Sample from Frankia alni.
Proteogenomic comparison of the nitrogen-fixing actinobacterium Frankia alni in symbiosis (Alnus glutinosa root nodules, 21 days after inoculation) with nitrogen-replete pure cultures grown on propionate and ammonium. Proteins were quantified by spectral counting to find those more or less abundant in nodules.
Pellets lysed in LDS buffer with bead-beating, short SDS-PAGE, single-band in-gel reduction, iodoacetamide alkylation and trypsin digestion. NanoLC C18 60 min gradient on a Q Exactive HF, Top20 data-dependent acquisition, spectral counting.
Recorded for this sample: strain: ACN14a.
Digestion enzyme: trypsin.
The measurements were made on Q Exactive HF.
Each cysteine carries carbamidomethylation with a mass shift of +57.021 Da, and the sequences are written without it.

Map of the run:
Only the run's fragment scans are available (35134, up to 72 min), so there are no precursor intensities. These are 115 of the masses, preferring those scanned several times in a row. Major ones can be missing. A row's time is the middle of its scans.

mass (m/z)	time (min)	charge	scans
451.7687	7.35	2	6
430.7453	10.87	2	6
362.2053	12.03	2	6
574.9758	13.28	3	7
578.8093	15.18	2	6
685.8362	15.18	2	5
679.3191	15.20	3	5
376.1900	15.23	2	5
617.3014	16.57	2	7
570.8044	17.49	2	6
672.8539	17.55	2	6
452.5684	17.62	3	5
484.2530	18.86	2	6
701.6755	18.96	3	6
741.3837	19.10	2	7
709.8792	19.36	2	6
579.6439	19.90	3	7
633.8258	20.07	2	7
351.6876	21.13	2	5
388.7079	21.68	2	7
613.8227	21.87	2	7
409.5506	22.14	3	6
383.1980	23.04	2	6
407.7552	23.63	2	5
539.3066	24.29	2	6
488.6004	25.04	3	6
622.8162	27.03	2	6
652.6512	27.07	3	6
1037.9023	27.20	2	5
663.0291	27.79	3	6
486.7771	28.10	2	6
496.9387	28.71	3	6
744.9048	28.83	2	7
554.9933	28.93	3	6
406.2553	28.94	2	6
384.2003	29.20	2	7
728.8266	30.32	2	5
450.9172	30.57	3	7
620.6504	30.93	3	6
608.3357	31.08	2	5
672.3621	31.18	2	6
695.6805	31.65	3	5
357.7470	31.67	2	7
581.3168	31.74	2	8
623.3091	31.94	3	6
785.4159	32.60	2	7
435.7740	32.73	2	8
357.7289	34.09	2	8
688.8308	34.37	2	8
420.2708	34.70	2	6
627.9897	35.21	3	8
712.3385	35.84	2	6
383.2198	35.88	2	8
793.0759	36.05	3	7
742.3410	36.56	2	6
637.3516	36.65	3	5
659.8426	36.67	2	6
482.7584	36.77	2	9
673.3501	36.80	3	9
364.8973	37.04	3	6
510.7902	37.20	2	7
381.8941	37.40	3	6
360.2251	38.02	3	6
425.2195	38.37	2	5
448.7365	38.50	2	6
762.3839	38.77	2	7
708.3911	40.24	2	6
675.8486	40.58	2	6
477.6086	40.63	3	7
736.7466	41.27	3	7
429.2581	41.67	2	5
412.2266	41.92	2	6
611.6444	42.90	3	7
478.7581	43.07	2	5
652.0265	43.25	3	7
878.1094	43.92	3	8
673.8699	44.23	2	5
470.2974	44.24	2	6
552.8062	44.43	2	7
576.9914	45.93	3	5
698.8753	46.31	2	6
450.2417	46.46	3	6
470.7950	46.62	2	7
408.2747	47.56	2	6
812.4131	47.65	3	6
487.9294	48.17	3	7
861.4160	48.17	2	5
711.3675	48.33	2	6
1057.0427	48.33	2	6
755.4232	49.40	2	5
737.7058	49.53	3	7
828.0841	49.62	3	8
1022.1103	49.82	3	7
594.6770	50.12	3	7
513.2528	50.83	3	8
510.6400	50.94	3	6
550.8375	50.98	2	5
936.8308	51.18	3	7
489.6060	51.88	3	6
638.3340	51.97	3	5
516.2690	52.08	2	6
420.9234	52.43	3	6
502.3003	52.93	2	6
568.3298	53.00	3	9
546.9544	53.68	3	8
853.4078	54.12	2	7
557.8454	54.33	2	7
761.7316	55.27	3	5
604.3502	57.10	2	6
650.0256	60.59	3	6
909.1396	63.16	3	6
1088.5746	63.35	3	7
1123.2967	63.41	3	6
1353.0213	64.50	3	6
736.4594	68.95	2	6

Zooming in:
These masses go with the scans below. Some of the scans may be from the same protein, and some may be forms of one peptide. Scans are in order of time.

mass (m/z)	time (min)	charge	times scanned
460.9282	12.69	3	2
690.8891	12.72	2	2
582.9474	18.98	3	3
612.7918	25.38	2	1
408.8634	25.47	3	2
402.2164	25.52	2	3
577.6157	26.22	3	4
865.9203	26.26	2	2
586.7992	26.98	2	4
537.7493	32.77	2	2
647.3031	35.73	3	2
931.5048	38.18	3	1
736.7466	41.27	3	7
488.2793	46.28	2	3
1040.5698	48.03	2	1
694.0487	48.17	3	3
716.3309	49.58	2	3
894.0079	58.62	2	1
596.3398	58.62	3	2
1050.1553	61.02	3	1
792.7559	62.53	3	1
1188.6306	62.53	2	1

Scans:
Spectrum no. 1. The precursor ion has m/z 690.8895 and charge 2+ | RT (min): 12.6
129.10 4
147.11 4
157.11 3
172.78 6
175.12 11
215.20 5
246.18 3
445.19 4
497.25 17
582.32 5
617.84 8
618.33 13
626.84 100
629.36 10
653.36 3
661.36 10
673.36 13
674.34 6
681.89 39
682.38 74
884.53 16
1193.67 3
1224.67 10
Call: RPQDRVPLSNAK (high)
Peak assignments:
m/z 129.10: y1-H2O
m/z 147.11: y1
m/z 497.25: b4
m/z 582.32: b10^2
m/z 617.84: b11^2
m/z 629.36: y6
m/z 653.36: b5
m/z 681.89: p-H2O^2
m/z 682.38: p-NH3^2
m/z 884.53: y8
m/z 1224.67: y11

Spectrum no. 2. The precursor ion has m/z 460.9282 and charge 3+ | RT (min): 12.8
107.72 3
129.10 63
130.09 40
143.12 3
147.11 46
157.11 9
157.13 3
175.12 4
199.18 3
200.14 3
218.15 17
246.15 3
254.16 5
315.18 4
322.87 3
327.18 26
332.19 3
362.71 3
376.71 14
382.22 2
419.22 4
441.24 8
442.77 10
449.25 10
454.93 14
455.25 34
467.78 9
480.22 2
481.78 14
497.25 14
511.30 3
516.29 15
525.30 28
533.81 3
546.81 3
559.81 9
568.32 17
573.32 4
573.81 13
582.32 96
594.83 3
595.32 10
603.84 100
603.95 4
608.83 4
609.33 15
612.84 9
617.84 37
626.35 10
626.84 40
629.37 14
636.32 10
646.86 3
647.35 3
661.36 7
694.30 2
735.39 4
Same neutral mass as scan 1, at another charge and at about the same time. Recurring here: scan 1's b4, b10^2, b11^2, y1 and y6.
Call: RPQDRVPLSNAK (high)
Peak assignments:
m/z 129.10: y1-H2O
m/z 130.09: y1-NH3
m/z 147.11: y1
m/z 200.14: y2-H2O
m/z 218.15: y2
m/z 254.16: b2
m/z 315.18: y6^2
m/z 327.18: b5^2
m/z 332.19: y3
m/z 376.71: b6^2
m/z 382.22: b3
m/z 419.22: y4
m/z 442.77: y8^2
m/z 454.93: p-H2O^3
m/z 455.25: p-NH3^3
m/z 480.22: b4-NH3
m/z 481.78: b8^2
m/z 497.25: b4
m/z 516.29: b9-H2O^2
m/z 525.30: b9^2
m/z 573.32: b10-H2O^2
m/z 573.81: b10-NH3^2
m/z 582.32: b10^2
m/z 603.84: y11-H2O^2
m/z 608.83: b11-H2O^2
m/z 609.33: b11-NH3^2
m/z 612.84: y11^2
m/z 617.84: b11^2
m/z 629.37: y6
m/z 636.32: b5-NH3
m/z 735.39: b6-NH3

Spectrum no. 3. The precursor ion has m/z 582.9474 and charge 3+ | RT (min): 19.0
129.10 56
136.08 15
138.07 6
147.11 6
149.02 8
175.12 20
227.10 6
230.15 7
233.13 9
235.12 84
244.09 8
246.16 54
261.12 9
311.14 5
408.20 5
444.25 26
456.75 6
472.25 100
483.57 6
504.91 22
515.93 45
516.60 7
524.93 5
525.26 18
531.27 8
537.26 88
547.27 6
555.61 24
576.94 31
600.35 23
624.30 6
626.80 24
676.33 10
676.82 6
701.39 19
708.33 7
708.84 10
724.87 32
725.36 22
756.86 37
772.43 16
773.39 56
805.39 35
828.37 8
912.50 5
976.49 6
Call: HPPYFEGM[+15.9949]ATKPEAR (high)
Peak assignments:
m/z 136.08: Imm-Y
m/z 175.12: y1
m/z 227.10: internal-PE
m/z 230.15: internal-TK
m/z 233.13: internal-PY-CO
m/z 235.12: b2
m/z 246.16: y2
m/z 261.12: internal-PY
m/z 311.14: internal-YF
m/z 472.25: y4
m/z 504.91: y13^3
m/z 537.26: y14^3
m/z 576.94: p-H2O^3
m/z 600.35: y5
m/z 626.80: y11^2
m/z 676.33: y12-CH4SO^2
m/z 701.39: y6
m/z 708.33: y12^2
m/z 708.84: y12^2 13C
m/z 724.87: y13-CH4SO^2
m/z 756.86: y13^2
m/z 772.43: y7
m/z 773.39: y14-CH4SO^2
m/z 805.39: y14^2
m/z 828.37: b7
m/z 976.49: y9

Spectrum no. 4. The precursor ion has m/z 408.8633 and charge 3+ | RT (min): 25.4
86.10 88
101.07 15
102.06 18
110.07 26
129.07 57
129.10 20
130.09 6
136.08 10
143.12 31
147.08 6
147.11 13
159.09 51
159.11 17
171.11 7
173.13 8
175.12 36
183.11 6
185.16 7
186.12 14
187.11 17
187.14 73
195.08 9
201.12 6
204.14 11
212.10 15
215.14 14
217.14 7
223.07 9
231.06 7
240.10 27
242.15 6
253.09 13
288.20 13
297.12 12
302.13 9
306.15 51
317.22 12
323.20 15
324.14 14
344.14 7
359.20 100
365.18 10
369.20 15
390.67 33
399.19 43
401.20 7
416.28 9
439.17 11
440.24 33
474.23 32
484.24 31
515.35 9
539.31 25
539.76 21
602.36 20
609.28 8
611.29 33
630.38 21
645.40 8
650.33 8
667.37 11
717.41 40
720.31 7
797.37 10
Call: EQGLWHDPSR (high)
Peak assignments:
m/z 86.10: Imm-L/I
m/z 101.07: Imm-Q
m/z 102.06: a1
m/z 110.07: Imm-H
m/z 143.12: internal-GL-CO
m/z 159.09: Imm-W
m/z 171.11: internal-GL
m/z 175.12: y1
m/z 240.10: b2-H2O
m/z 253.09: internal-HD
m/z 297.12: b3-H2O
m/z 306.15: y5^2
m/z 324.14: internal-WH
m/z 359.20: y3
m/z 390.67: y6-NH3^2
m/z 399.19: y6^2
m/z 439.17: internal-WHD
m/z 474.23: y4
m/z 484.24: y8^2
m/z 539.76: y9-NH3^2
m/z 611.29: y5
m/z 797.37: y6

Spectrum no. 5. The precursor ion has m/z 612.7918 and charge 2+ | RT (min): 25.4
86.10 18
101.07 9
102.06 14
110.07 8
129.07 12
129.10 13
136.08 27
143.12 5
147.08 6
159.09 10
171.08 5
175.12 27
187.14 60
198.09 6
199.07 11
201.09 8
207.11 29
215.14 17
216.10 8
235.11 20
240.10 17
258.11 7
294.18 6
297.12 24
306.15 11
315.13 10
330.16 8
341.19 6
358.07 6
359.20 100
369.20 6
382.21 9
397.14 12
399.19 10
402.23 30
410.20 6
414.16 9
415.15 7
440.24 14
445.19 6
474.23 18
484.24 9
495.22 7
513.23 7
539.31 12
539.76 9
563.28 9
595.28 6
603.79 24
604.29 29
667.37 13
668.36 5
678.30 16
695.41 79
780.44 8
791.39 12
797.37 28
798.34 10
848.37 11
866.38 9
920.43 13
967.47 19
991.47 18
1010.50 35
The same neutral mass as scan 4, at another charge and at about the same time. The peaks in common include scan 4's y1, y3, y4, y5^2, y6, y6^2 and y8^2.
Call: EQGLWHDPSR (high)
Peak assignments:
m/z 86.10: Imm-L/I
m/z 101.07: Imm-Q
m/z 102.06: a1
m/z 110.07: Imm-H
m/z 159.09: Imm-W
m/z 175.12: y1
m/z 240.10: b2-H2O
m/z 258.11: b2
m/z 297.12: b3-H2O
m/z 306.15: y5^2
m/z 315.13: b3
m/z 341.19: y3-H2O
m/z 359.20: y3
m/z 399.19: y6^2
m/z 410.20: b4-H2O
m/z 474.23: y4
m/z 484.24: y8^2
m/z 539.76: y9-NH3^2
m/z 603.79: p-H2O^2
m/z 604.29: p-H2O^2 13C
m/z 797.37: y6
m/z 848.37: b7-H2O
m/z 866.38: b7
m/z 967.47: y8

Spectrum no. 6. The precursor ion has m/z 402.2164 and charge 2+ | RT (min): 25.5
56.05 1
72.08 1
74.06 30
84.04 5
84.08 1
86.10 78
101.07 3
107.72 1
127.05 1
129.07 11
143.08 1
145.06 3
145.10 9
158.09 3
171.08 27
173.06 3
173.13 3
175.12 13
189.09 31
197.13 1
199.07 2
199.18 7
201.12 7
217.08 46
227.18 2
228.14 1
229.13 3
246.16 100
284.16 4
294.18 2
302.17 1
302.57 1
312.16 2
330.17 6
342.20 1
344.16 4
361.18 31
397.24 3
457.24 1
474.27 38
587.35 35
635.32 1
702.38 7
Call: TDIIDAR (high)
Peak assignments:
m/z 74.06: a1
m/z 86.10: Imm-L/I
m/z 158.09: y1-NH3
m/z 175.12: y1
m/z 189.09: a2
m/z 199.07: b2-H2O
m/z 199.18: internal-II-CO
m/z 217.08: b2
m/z 227.18: internal-II
m/z 228.14: y2-H2O
m/z 229.13: y2-NH3
m/z 246.16: y2
m/z 294.18: y5^2
m/z 302.17: a3
m/z 312.16: b3-H2O
m/z 330.17: b3
m/z 342.20: internal-DII
m/z 344.16: y3-NH3
m/z 361.18: y3
m/z 457.24: y4-NH3
m/z 474.27: y4
m/z 587.35: y5
m/z 702.38: y6

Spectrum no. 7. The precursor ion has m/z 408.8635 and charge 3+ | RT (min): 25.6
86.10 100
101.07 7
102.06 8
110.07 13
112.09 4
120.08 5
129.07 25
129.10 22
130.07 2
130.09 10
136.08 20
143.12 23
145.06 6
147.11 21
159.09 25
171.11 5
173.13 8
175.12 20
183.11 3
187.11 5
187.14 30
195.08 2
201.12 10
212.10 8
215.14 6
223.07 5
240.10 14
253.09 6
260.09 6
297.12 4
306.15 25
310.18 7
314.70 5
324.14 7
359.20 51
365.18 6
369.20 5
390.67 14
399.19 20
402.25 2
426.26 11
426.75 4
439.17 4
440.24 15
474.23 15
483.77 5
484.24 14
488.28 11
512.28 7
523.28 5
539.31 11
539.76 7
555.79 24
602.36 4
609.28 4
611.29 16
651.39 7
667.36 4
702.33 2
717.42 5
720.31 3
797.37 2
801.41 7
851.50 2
The same neutral mass as scan 5, in a different charge state and at about the same time. The peaks in common include that scan's y1, y3, y4, y5^2, y6, y6^2 and y8^2.
Call: EQGLWHDPSR (high)
Peak assignments:
m/z 86.10: Imm-L/I
m/z 101.07: Imm-Q
m/z 102.06: a1
m/z 110.07: Imm-H
m/z 112.09: Imm-R-NH3
m/z 143.12: internal-GL-CO
m/z 159.09: Imm-W
m/z 171.11: internal-GL
m/z 175.12: y1
m/z 240.10: b2-H2O
m/z 253.09: internal-HD
m/z 297.12: b3-H2O
m/z 306.15: y5^2
m/z 324.14: internal-WH
m/z 359.20: y3
m/z 390.67: y6-NH3^2
m/z 399.19: y6^2
m/z 439.17: internal-WHD
m/z 474.23: y4
m/z 484.24: y8^2
m/z 539.76: y9-NH3^2
m/z 611.29: y5
m/z 797.37: y6

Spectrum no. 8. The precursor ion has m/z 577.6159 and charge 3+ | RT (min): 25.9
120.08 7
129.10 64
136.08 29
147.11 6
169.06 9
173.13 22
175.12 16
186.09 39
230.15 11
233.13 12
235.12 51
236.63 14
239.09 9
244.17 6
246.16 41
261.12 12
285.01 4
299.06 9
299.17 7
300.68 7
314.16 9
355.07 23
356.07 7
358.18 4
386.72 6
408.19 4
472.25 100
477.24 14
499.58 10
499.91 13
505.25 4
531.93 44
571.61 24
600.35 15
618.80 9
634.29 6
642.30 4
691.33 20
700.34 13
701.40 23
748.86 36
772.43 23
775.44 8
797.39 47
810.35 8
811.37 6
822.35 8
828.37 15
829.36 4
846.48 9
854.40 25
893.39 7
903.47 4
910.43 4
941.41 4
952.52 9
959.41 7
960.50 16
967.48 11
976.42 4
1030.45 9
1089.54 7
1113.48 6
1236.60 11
Against scan 3, this peptide measures about 15.99 Da lighter. The peaks in common include scan 3's b2, b7, y1, y2, y4, y5, y6 and y7. Shifted by that mass, divided by the ion's charge: scan 3's y9 to 960.50, y11^2 to 618.80, y12^2 to 700.34, y13^2 to 748.86, y13^3 to 499.58.
Call: HPPYFEGMATKPEAR (high)
Peak assignments:
m/z 120.08: Imm-F
m/z 136.08: Imm-Y
m/z 175.12: y1
m/z 230.15: internal-TK
m/z 233.13: internal-PY-CO
m/z 235.12: b2
m/z 236.63: y4^2
m/z 246.16: y2
m/z 261.12: internal-PY
m/z 300.68: y5^2
m/z 314.16: b3-H2O
m/z 358.18: internal-PPY
m/z 386.72: y7^2
m/z 408.19: internal-PYF
m/z 472.25: y4
m/z 499.58: y13^3
m/z 499.91: y13^3 13C
m/z 505.25: internal-PPYF
m/z 531.93: y14^3
m/z 571.61: p-H2O^3
m/z 600.35: y5
m/z 618.80: y11^2
m/z 634.29: internal-PPYFE
m/z 642.30: b5
m/z 691.33: y12-H2O^2
m/z 700.34: y12^2
m/z 701.40: y6
m/z 748.86: y13^2
m/z 772.43: y7
m/z 797.39: y14^2
m/z 810.35: b7-H2O
m/z 828.37: b7
m/z 903.47: y8
m/z 941.41: b8-H2O
m/z 959.41: b8
m/z 960.50: y9
m/z 1030.45: b9
m/z 1089.54: y10
m/z 1113.48: b10-H2O
m/z 1236.60: y11
Probable second peptide in the scan: GQIYDVSQSR/2 at m/z 576.79, with b2 186.09, b3 299.17, y4 477.24, y7 854.40, y8 967.48

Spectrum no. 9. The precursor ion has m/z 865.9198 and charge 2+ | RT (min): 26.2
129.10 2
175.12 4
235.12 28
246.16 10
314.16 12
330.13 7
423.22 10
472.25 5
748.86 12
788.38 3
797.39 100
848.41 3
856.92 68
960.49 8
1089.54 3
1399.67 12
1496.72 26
Same neutral mass as scan 8, in a different charge state and at about the same time. Recurring here: that scan's b2, y1, y2, y4, y9, y10, y13^2 and y14^2.
Call: HPPYFEGMATKPEAR (high)
Peak assignments:
m/z 175.12: y1
m/z 235.12: b2
m/z 246.16: y2
m/z 314.16: b3-H2O
m/z 472.25: y4
m/z 748.86: y13^2
m/z 788.38: y14-H2O^2
m/z 797.39: y14^2
m/z 856.92: p-H2O^2
m/z 960.49: y9
m/z 1089.54: y10
m/z 1399.67: y12
m/z 1496.72: y13

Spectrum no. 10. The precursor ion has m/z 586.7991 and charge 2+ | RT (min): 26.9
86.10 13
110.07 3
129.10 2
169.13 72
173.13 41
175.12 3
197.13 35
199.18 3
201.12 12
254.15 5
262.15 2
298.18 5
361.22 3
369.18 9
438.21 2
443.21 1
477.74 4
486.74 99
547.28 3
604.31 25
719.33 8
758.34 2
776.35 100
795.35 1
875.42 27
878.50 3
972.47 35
Call: SLPVGDGGEVSR (high)
Peak assignments:
m/z 86.10: Imm-L/I
m/z 169.13: internal-PV-CO
m/z 173.13: a2
m/z 175.12: y1
m/z 197.13: internal-PV
m/z 201.12: b2
m/z 254.15: internal-PVG
m/z 262.15: y2
m/z 298.18: b3
m/z 361.22: y3
m/z 369.18: internal-PVGD
m/z 438.21: y9^2
m/z 477.74: y10-H2O^2
m/z 486.74: y10^2
m/z 547.28: y5
m/z 604.31: y6
m/z 719.33: y7
m/z 758.34: y8-H2O
m/z 776.35: y8
m/z 875.42: y9
m/z 972.47: y10

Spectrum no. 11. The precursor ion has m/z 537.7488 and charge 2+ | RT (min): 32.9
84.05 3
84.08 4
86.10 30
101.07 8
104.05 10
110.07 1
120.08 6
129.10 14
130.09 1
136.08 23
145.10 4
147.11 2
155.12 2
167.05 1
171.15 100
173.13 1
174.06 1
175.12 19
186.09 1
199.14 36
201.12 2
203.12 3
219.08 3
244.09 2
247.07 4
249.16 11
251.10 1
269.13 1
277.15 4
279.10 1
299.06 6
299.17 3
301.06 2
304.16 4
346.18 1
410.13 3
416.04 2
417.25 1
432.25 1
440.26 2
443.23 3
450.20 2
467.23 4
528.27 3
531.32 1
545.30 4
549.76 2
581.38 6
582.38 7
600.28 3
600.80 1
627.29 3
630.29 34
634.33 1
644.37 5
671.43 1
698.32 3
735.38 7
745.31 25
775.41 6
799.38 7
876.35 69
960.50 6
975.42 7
Call: VVMDYYER (high)
Peak assignments:
m/z 84.05: Imm-E-H2O
m/z 104.05: Imm-M
m/z 136.08: Imm-Y
m/z 171.15: a2
m/z 175.12: y1
m/z 199.14: b2
m/z 219.08: internal-MD-CO
m/z 247.07: internal-MD
m/z 251.10: internal-DY-CO
m/z 279.10: internal-DY
m/z 304.16: y2
m/z 410.13: internal-MDY
m/z 450.20: y3-NH3
m/z 467.23: y3
m/z 630.29: y4
m/z 745.31: y5
m/z 876.35: y6
m/z 975.42: y7

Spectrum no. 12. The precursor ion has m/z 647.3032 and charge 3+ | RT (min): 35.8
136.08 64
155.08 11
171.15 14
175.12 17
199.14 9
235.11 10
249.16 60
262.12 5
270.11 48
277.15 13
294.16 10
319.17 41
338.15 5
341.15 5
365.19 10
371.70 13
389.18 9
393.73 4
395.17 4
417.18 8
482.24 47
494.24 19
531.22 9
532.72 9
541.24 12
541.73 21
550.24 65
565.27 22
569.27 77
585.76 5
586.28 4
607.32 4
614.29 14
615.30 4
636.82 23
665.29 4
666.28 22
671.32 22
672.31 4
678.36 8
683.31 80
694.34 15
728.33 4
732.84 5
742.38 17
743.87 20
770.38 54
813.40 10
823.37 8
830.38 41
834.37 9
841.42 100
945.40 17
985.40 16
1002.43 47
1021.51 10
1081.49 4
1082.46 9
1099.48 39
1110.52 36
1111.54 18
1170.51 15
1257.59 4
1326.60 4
Call: YLAEHGVAPGDFNSYGSR (high)
Peak assignments:
m/z 136.08: Imm-Y
m/z 155.08: internal-PG
m/z 175.12: y1
m/z 249.16: a2
m/z 262.12: internal-FN
m/z 270.11: internal-PGD
m/z 277.15: b2
m/z 294.16: internal-HGV
m/z 319.17: y3
m/z 338.15: internal-AEH
m/z 341.15: internal-APGD
m/z 365.19: internal-HGVA
m/z 395.17: internal-AEHG
m/z 482.24: y4
m/z 531.22: internal-PGDFN
m/z 541.24: y10-H2O^2
m/z 541.73: y10-NH3^2
m/z 550.24: y10^2
m/z 569.27: y5
m/z 585.76: y11^2
m/z 614.29: b5
m/z 665.29: y6-H2O
m/z 666.28: y6-NH3
m/z 671.32: b6
m/z 683.31: y6
m/z 770.38: b7
m/z 823.37: y16-H2O^2
m/z 830.38: y7
m/z 841.42: b8
m/z 945.40: y8
m/z 985.40: y9-NH3
m/z 1002.43: y9
m/z 1082.46: y10-NH3
m/z 1099.48: y10
m/z 1110.52: b11
m/z 1170.51: y11
m/z 1257.59: b12
m/z 1326.60: y13

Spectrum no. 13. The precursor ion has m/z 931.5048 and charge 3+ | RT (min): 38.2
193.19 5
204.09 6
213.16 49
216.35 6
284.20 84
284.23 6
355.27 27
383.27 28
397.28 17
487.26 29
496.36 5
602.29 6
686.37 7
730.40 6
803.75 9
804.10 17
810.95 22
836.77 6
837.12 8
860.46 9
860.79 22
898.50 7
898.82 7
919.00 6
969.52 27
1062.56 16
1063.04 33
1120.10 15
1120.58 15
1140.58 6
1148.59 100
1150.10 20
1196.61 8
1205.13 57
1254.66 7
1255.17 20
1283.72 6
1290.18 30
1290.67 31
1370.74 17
Call: VLAVLGDSVTTDHISPAGSIKKDSPAGR isolated at M+1 (fairly high)
Peak assignments:
m/z 213.16: b2
m/z 284.20: b3
m/z 355.27: a4
m/z 383.27: b4
m/z 397.28: internal-LAVL
m/z 487.26: y5
m/z 496.36: b5
m/z 602.29: y6
m/z 730.40: y7
m/z 810.95: y16^2
m/z 860.46: y26^3
m/z 860.79: y26^3 13C
m/z 919.00: y18^2
m/z 969.52: y19^2
m/z 1062.56: y21^2
m/z 1120.10: y22^2
m/z 1148.59: y23^2
m/z 1196.61: y24-NH3^2
m/z 1205.13: y24^2
m/z 1254.66: y25^2
m/z 1255.17: y25^2 13C
m/z 1283.72: y13
m/z 1290.18: y26^2
m/z 1290.67: b13-H2O
m/z 1370.74: y14

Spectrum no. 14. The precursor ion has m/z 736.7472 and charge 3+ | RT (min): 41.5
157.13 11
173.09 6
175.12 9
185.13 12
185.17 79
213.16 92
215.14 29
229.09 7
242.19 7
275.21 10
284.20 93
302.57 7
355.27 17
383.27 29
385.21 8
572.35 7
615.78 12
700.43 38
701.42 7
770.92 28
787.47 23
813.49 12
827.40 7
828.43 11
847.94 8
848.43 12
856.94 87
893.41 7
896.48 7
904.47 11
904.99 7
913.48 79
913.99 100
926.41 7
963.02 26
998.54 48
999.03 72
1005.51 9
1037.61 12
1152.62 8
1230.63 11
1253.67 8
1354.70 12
Call: VLAVLGDSVTTDHISPAGSIKK (high)
Peak assignments:
m/z 157.13: internal-LA-CO
m/z 185.13: internal-LA
m/z 185.17: a2
m/z 213.16: b2
m/z 242.19: internal-IK
m/z 275.21: y2
m/z 284.20: b3
m/z 355.27: a4
m/z 383.27: b4
m/z 385.21: internal-VLGD
m/z 700.43: y7
m/z 770.92: y15^2
m/z 787.47: y8
m/z 828.43: y16^2
m/z 847.94: y17-H2O^2
m/z 848.43: y17-NH3^2
m/z 856.94: y17^2
m/z 904.47: y18-H2O^2
m/z 913.48: y18^2
m/z 913.99: y18^2 13C
m/z 963.02: y19^2
m/z 998.54: y20^2
m/z 999.03: y20^2 13C
m/z 1037.61: y10
m/z 1152.62: y11
m/z 1253.67: y12

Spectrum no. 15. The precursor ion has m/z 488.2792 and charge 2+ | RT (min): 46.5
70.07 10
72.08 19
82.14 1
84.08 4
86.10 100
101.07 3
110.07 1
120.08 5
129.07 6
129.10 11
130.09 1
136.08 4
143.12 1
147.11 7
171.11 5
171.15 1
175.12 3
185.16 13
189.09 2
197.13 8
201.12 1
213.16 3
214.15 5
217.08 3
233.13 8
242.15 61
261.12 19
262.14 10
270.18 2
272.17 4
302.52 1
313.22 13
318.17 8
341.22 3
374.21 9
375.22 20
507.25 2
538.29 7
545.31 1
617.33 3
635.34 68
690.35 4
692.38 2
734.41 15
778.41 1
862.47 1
Call: AGLVPYLDK (high)
Peak assignments:
m/z 70.07: Imm-P
m/z 72.08: Imm-V
m/z 84.08: Imm-K-NH3
m/z 86.10: Imm-L/I
m/z 101.07: a2
m/z 129.07: b2
m/z 129.10: y1-H2O
m/z 130.09: y1-NH3
m/z 136.08: Imm-Y
m/z 143.12: internal-GL-CO
m/z 147.11: y1
m/z 171.11: internal-GL
m/z 185.16: internal-LV-CO
m/z 197.13: internal-VP
m/z 213.16: internal-LV
m/z 214.15: a3
m/z 233.13: internal-PY-CO
m/z 242.15: b3
m/z 261.12: internal-PY
m/z 262.14: y2
m/z 270.18: internal-GLV
m/z 313.22: a4
m/z 318.17: y5^2
m/z 341.22: b4
m/z 374.21: internal-PYL
m/z 375.22: y3
m/z 538.29: y4
m/z 617.33: y5-H2O
m/z 635.34: y5
m/z 734.41: y6

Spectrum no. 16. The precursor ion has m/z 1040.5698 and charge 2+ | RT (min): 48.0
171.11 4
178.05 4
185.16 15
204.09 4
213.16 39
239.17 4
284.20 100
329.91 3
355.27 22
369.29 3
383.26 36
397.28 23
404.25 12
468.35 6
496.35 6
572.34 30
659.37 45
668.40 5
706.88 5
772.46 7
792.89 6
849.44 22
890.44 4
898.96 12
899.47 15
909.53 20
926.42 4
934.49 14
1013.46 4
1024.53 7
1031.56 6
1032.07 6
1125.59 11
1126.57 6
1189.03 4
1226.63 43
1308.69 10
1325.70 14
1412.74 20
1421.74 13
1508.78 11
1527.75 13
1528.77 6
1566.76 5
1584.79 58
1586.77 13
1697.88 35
Against scan 14, the neutral mass is about 128.09 Da lighter. Recurring here: that scan's b2, b3 and b4. Shifted by that mass: scan 14's y7 to 572.34 (y6 here), y8 to 659.37 (y7 here), y10 to 909.53 (y9 here), y11 to 1024.53 (y10 here), y12 to 1125.59 (y11 here).
Call: VLAVLGDSVTTDHISPAGSIK (high)
Peak assignments:
m/z 171.11: internal-AV
m/z 185.16: a2
m/z 213.16: b2
m/z 284.20: b3
m/z 355.27: a4
m/z 383.26: b4
m/z 397.28: internal-LAVL
m/z 404.25: y4
m/z 468.35: a5
m/z 496.35: b5
m/z 572.34: y6
m/z 659.37: y7
m/z 668.40: b7
m/z 706.88: y14^2
m/z 772.46: y8
m/z 792.89: y16^2
m/z 849.44: y17^2
m/z 898.96: y18^2
m/z 909.53: y9
m/z 934.49: y19^2
m/z 1024.53: y10
m/z 1031.56: p-H2O^2
m/z 1032.07: p-NH3^2
m/z 1125.59: y11
m/z 1226.63: y12
m/z 1308.69: b13
m/z 1325.70: y13
m/z 1412.74: y14
m/z 1421.74: b14
m/z 1508.78: b15
m/z 1527.75: y15
m/z 1566.76: y16-H2O
m/z 1584.79: y16
m/z 1697.88: y17

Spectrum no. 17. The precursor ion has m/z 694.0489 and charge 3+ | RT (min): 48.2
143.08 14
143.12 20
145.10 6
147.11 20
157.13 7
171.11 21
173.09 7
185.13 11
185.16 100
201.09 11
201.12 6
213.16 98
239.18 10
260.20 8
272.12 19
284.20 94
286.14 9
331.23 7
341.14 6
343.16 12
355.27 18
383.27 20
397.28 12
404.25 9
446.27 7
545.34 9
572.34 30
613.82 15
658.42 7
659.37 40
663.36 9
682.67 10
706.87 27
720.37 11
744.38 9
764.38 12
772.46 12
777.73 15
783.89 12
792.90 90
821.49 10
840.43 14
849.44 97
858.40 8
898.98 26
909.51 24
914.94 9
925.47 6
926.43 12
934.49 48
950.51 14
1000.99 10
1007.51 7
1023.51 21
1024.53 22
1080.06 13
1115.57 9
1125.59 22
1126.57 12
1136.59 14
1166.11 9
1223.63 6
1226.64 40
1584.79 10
The same neutral mass as scan 16, in a different charge state and at about the same time. Shared peaks include that scan's y11, y12, y14^2, y16, y16^2, y17^2, y18^2 and y19^2.
Call: VLAVLGDSVTTDHISPAGSIK (high)
Peak assignments:
m/z 143.12: internal-AV-CO
m/z 147.11: y1
m/z 157.13: internal-LA-CO
m/z 171.11: internal-AV
m/z 185.13: internal-LA
m/z 185.16: a2
m/z 201.12: internal-VT
m/z 213.16: b2
m/z 260.20: y2
m/z 284.20: b3
m/z 286.14: internal-LGD
m/z 355.27: a4
m/z 383.27: b4
m/z 397.28: internal-LAVL
m/z 404.25: y4
m/z 572.34: y6
m/z 613.82: y12^2
m/z 659.37: y7
m/z 663.36: y13^2
m/z 706.87: y14^2
m/z 764.38: y15^2
m/z 772.46: y8
m/z 783.89: y16-H2O^2
m/z 792.90: y16^2
m/z 840.43: y17-H2O^2
m/z 849.44: y17^2
m/z 898.98: y18^2
m/z 909.51: y9
m/z 934.49: y19^2
m/z 1007.51: y10-NH3
m/z 1024.53: y10
m/z 1125.59: y11
m/z 1226.64: y12
m/z 1584.79: y16
Probable second peptide in the scan: YSGEEYLVLSAR/2 at m/z 693.85, with y4 446.27, y5 545.34, y10 1136.59, y11 1223.63

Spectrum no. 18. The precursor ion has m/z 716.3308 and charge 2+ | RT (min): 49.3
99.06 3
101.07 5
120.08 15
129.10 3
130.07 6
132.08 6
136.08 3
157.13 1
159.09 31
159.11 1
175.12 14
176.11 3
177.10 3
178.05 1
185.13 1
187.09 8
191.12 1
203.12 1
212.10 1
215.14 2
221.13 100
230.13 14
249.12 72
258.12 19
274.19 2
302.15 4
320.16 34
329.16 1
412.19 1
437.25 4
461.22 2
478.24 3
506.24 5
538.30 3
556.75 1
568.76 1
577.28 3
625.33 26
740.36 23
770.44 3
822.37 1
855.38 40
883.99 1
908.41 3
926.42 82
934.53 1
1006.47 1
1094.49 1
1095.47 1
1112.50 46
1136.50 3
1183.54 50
Call: TFAWADDSTYVR (high)
Peak assignments:
m/z 120.08: Imm-F
m/z 136.08: Imm-Y
m/z 159.09: Imm-W
m/z 175.12: y1
m/z 221.13: a2
m/z 230.13: internal-AW-CO
m/z 249.12: b2
m/z 258.12: internal-AW
m/z 274.19: y2
m/z 302.15: b3-H2O
m/z 320.16: b3
m/z 329.16: internal-AWA
m/z 437.25: y3
m/z 478.24: a4
m/z 506.24: b4
m/z 538.30: y4
m/z 556.75: y9^2
m/z 577.28: b5
m/z 625.33: y5
m/z 740.36: y6
m/z 855.38: y7
m/z 908.41: y8-H2O
m/z 926.42: y8
m/z 1094.49: y9-H2O
m/z 1095.47: y9-NH3
m/z 1112.50: y9
m/z 1183.54: y10

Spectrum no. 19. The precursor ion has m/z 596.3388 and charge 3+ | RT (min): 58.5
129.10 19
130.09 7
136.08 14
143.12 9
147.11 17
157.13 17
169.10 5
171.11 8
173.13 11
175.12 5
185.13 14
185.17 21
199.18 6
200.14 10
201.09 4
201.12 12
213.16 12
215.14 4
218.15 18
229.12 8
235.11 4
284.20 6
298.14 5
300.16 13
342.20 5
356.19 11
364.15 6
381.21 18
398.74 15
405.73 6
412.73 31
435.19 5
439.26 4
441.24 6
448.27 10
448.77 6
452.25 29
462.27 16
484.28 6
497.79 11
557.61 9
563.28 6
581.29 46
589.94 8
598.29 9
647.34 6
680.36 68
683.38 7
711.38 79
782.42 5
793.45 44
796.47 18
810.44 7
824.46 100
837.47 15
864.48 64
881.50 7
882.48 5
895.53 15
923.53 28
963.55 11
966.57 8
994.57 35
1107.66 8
Call: LSGRPAELVALVEAYAK (high)
Peak assignments:
m/z 129.10: y1-H2O
m/z 130.09: y1-NH3
m/z 136.08: Imm-Y
m/z 143.12: internal-VA-CO
m/z 147.11: y1
m/z 157.13: internal-AL-CO
m/z 169.10: internal-PA
m/z 171.11: internal-VA
m/z 173.13: a2
m/z 185.13: internal-AL
m/z 185.17: internal-LV-CO
m/z 200.14: y2-H2O
m/z 201.09: internal-AE
m/z 201.12: b2
m/z 213.16: internal-LV
m/z 218.15: y2
m/z 229.12: internal-VE
m/z 235.11: internal-AY
m/z 284.20: internal-LVA
m/z 298.14: internal-PAE
m/z 300.16: internal-VEA
m/z 356.19: b7^2
m/z 364.15: internal-EAY
m/z 381.21: y3
m/z 412.73: b8^2
m/z 435.19: internal-EAYA
m/z 452.25: y4
m/z 462.27: b9^2
m/z 497.79: b10^2
m/z 563.28: y5-H2O
m/z 581.29: y5
m/z 680.36: y6
m/z 683.38: a7
m/z 711.38: b7
m/z 793.45: y7
m/z 796.47: a8
m/z 824.46: b8
m/z 837.47: y16^2
m/z 864.48: y8
m/z 895.53: a9
m/z 923.53: b9
m/z 963.55: y9
m/z 966.57: a10
m/z 994.57: b10
m/z 1107.66: b11

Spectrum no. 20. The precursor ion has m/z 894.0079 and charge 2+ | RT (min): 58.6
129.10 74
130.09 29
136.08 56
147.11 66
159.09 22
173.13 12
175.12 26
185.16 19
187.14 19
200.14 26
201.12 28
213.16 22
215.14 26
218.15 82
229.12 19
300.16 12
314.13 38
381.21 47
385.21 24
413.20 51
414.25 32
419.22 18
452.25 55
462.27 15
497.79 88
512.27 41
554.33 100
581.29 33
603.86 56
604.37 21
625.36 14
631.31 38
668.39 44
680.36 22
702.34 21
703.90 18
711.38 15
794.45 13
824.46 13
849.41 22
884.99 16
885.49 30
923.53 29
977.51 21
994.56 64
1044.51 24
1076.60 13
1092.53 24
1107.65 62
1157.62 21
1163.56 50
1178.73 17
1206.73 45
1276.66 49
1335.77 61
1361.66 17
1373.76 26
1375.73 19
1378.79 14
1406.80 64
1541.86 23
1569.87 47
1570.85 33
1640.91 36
The same neutral mass as scan 19, at another charge and at about the same time. The peaks in common include scan 19's b10^2, b11, y1, y2, y3, y4, y5 and y6.
Call: LSGRPAELVALVEAYAK (high)
Peak assignments:
m/z 129.10: y1-H2O
m/z 130.09: y1-NH3
m/z 136.08: Imm-Y
m/z 147.11: y1
m/z 173.13: a2
m/z 185.16: internal-LV-CO
m/z 200.14: y2-H2O
m/z 201.12: b2
m/z 213.16: internal-LV
m/z 218.15: y2
m/z 229.12: internal-VE
m/z 300.16: internal-VEA
m/z 381.21: y3
m/z 414.25: b4
m/z 452.25: y4
m/z 462.27: b9^2
m/z 497.79: b10^2
m/z 554.33: b11^2
m/z 581.29: y5
m/z 603.86: b12^2
m/z 668.39: b13^2
m/z 680.36: y6
m/z 703.90: b14^2
m/z 711.38: b7
m/z 824.46: b8
m/z 884.99: p-H2O^2
m/z 885.49: p-NH3^2
m/z 923.53: b9
m/z 994.56: b10
m/z 1107.65: b11
m/z 1178.73: a12
m/z 1206.73: b12
m/z 1335.77: b13
m/z 1373.76: y13
m/z 1406.80: b14
m/z 1541.86: a15
m/z 1569.87: b15
m/z 1640.91: b16

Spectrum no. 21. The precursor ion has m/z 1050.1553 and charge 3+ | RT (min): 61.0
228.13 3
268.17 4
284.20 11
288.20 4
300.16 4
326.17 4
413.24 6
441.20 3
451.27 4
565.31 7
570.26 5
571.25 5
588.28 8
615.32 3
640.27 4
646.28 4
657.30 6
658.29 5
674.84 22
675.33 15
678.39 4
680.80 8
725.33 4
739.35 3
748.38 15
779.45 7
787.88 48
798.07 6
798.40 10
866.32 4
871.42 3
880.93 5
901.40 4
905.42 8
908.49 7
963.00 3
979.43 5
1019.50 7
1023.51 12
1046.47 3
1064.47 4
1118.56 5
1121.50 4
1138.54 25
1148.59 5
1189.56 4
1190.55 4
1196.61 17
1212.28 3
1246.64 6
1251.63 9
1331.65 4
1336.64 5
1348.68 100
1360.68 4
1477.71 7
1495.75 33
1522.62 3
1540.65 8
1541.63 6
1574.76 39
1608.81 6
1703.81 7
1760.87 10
Call: ATIGNMSPEYGSTCAIFPIDDETLNYLR (high)
Peak assignments:
m/z 228.13: internal-LN
m/z 268.17: b3-H2O
m/z 288.20: y2
m/z 326.17: internal-PID
m/z 441.20: internal-PIDD
m/z 451.27: y3
m/z 565.31: y4
m/z 571.25: b6-NH3
m/z 588.28: b6
m/z 657.30: b7-H2O
m/z 658.29: b7-NH3
m/z 674.84: y11^2
m/z 678.39: y5
m/z 748.38: y12^2
m/z 779.45: y6
m/z 901.40: b9
m/z 908.49: y7
m/z 1023.51: y8
m/z 1046.47: b10-H2O
m/z 1064.47: b10
m/z 1121.50: b11
m/z 1138.54: y9
m/z 1251.63: y10
m/z 1331.65: y11-NH3
m/z 1348.68: y11
m/z 1477.71: y12-H2O
m/z 1495.75: y12
m/z 1522.62: b15-H2O
m/z 1540.65: b15
m/z 1608.81: y13

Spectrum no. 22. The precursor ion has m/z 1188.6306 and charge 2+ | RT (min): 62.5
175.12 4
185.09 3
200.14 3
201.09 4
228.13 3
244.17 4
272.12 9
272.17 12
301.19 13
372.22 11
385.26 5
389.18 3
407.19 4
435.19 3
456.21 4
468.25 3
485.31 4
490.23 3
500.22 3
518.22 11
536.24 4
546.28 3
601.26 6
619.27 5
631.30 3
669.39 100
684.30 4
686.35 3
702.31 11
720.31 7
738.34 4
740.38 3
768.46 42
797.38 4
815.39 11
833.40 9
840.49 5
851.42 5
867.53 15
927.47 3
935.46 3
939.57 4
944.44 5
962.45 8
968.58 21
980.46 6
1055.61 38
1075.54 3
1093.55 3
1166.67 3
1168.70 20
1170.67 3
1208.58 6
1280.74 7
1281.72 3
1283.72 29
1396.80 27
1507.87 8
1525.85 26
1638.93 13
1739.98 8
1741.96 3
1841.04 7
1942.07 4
Call: EAAYTTTLELDLSTVVPSLAGPK (high)
Peak assignments:
m/z 185.09: internal-PS
m/z 201.09: b2
m/z 244.17: y2
m/z 272.12: b3
m/z 301.19: y3
m/z 372.22: y4
m/z 407.19: a4
m/z 435.19: b4
m/z 485.31: y5
m/z 518.22: b5-H2O
m/z 536.24: b5
m/z 619.27: b6-H2O
m/z 669.39: y7
m/z 720.31: b7-H2O
m/z 768.46: y8
m/z 833.40: b8-H2O
m/z 851.42: b8
m/z 867.53: y9
m/z 962.45: b9-H2O
m/z 968.58: y10
m/z 980.46: b9
m/z 1055.61: y11
m/z 1075.54: b10-H2O
m/z 1093.55: b10
m/z 1168.70: y12
m/z 1208.58: b11
m/z 1283.72: y13
m/z 1396.80: y14
m/z 1525.85: y15
m/z 1638.93: y16
m/z 1739.98: y17
m/z 1841.04: y18
m/z 1942.07: y19

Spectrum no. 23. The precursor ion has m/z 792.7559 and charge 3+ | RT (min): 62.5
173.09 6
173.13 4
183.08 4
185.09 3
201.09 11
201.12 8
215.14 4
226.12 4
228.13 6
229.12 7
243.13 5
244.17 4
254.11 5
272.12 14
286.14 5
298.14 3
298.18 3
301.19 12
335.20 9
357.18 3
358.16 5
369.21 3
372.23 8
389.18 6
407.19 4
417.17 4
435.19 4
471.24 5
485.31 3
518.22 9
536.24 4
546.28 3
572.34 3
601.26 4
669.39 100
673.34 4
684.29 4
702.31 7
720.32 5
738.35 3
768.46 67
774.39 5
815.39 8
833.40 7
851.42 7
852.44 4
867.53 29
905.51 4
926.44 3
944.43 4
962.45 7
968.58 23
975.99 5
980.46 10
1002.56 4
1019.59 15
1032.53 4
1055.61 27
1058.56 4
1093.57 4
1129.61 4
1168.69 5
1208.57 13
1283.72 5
The same neutral mass as scan 22, at another charge and at about the same time. Shared peaks include scan 22's y5, y7, y8, y9, y10, y11, y12 and y13.
Call: EAAYTTTLELDLSTVVPSLAGPK (high)
Peak assignments:
m/z 173.09: a2
m/z 173.13: internal-LS-CO
m/z 183.08: b2-H2O
m/z 185.09: internal-PS
m/z 201.09: b2
m/z 201.12: internal-LS
m/z 215.14: internal-TL
m/z 226.12: internal-AGP
m/z 229.12: internal-LD
m/z 243.13: internal-LE
m/z 244.17: y2
m/z 254.11: b3-H2O
m/z 272.12: b3
m/z 298.18: internal-PSL
m/z 301.19: y3
m/z 335.20: y7^2
m/z 358.16: internal-ELD
m/z 369.21: internal-PSLA
m/z 372.23: y4
m/z 407.19: a4
m/z 417.17: b4-H2O
m/z 435.19: b4
m/z 471.24: internal-LELD
m/z 485.31: y5
m/z 518.22: b5-H2O
m/z 536.24: b5
m/z 572.34: y6
m/z 669.39: y7
m/z 720.32: b7-H2O
m/z 768.46: y8
m/z 833.40: b8-H2O
m/z 851.42: b8
m/z 867.53: y9
m/z 962.45: b9-H2O
m/z 968.58: y10
m/z 980.46: b9
m/z 1055.61: y11
m/z 1168.69: y12
m/z 1208.57: b11
m/z 1283.72: y13

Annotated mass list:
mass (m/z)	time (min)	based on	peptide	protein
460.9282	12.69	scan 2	RPQDRVPLSNAK	acnA
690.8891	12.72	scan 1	RPQDRVPLSNAK	acnA
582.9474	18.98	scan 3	HPPYFEGM[+15.9949]ATKPEAR	acnA
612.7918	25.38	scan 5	EQGLWHDPSR	acnA
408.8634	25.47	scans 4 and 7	EQGLWHDPSR	acnA
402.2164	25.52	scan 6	TDIIDAR	acnA
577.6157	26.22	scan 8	HPPYFEGMATKPEAR	acnA
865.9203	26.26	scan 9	HPPYFEGMATKPEAR	acnA
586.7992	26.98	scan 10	SLPVGDGGEVSR	acnA
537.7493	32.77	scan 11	VVMDYYER	acnA
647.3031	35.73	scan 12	YLAEHGVAPGDFNSYGSR	acnA
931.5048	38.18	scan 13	VLAVLGDSVTTDHISPAGSIKKDSPAGR isolated at M+1	acnA
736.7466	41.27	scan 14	VLAVLGDSVTTDHISPAGSIKK	acnA
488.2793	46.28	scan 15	AGLVPYLDK	acnA
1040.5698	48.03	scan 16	VLAVLGDSVTTDHISPAGSIK	acnA
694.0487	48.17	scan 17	VLAVLGDSVTTDHISPAGSIK	acnA
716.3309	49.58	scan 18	TFAWADDSTYVR	acnA
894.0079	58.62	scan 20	LSGRPAELVALVEAYAK	acnA
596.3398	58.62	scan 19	LSGRPAELVALVEAYAK	acnA
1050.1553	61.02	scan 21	ATIGNMSPEYGSTCAIFPIDDETLNYLR	acnA
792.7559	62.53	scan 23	EAAYTTTLELDLSTVVPSLAGPK	acnA
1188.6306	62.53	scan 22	EAAYTTTLELDLSTVVPSLAGPK	acnA

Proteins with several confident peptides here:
- Scans 1, 2, 3, 4, 5, 6, 7, 8, 9, 10, 11, 12, 13, 14, 15, 16, 17, 18, 19, 20, 21, 22 and 23: 15 peptides of Aconitate hydratase A (acnA, Q0RP21). These scans cover residues 294-383, 512-528 and 659-750 of its 927 residues.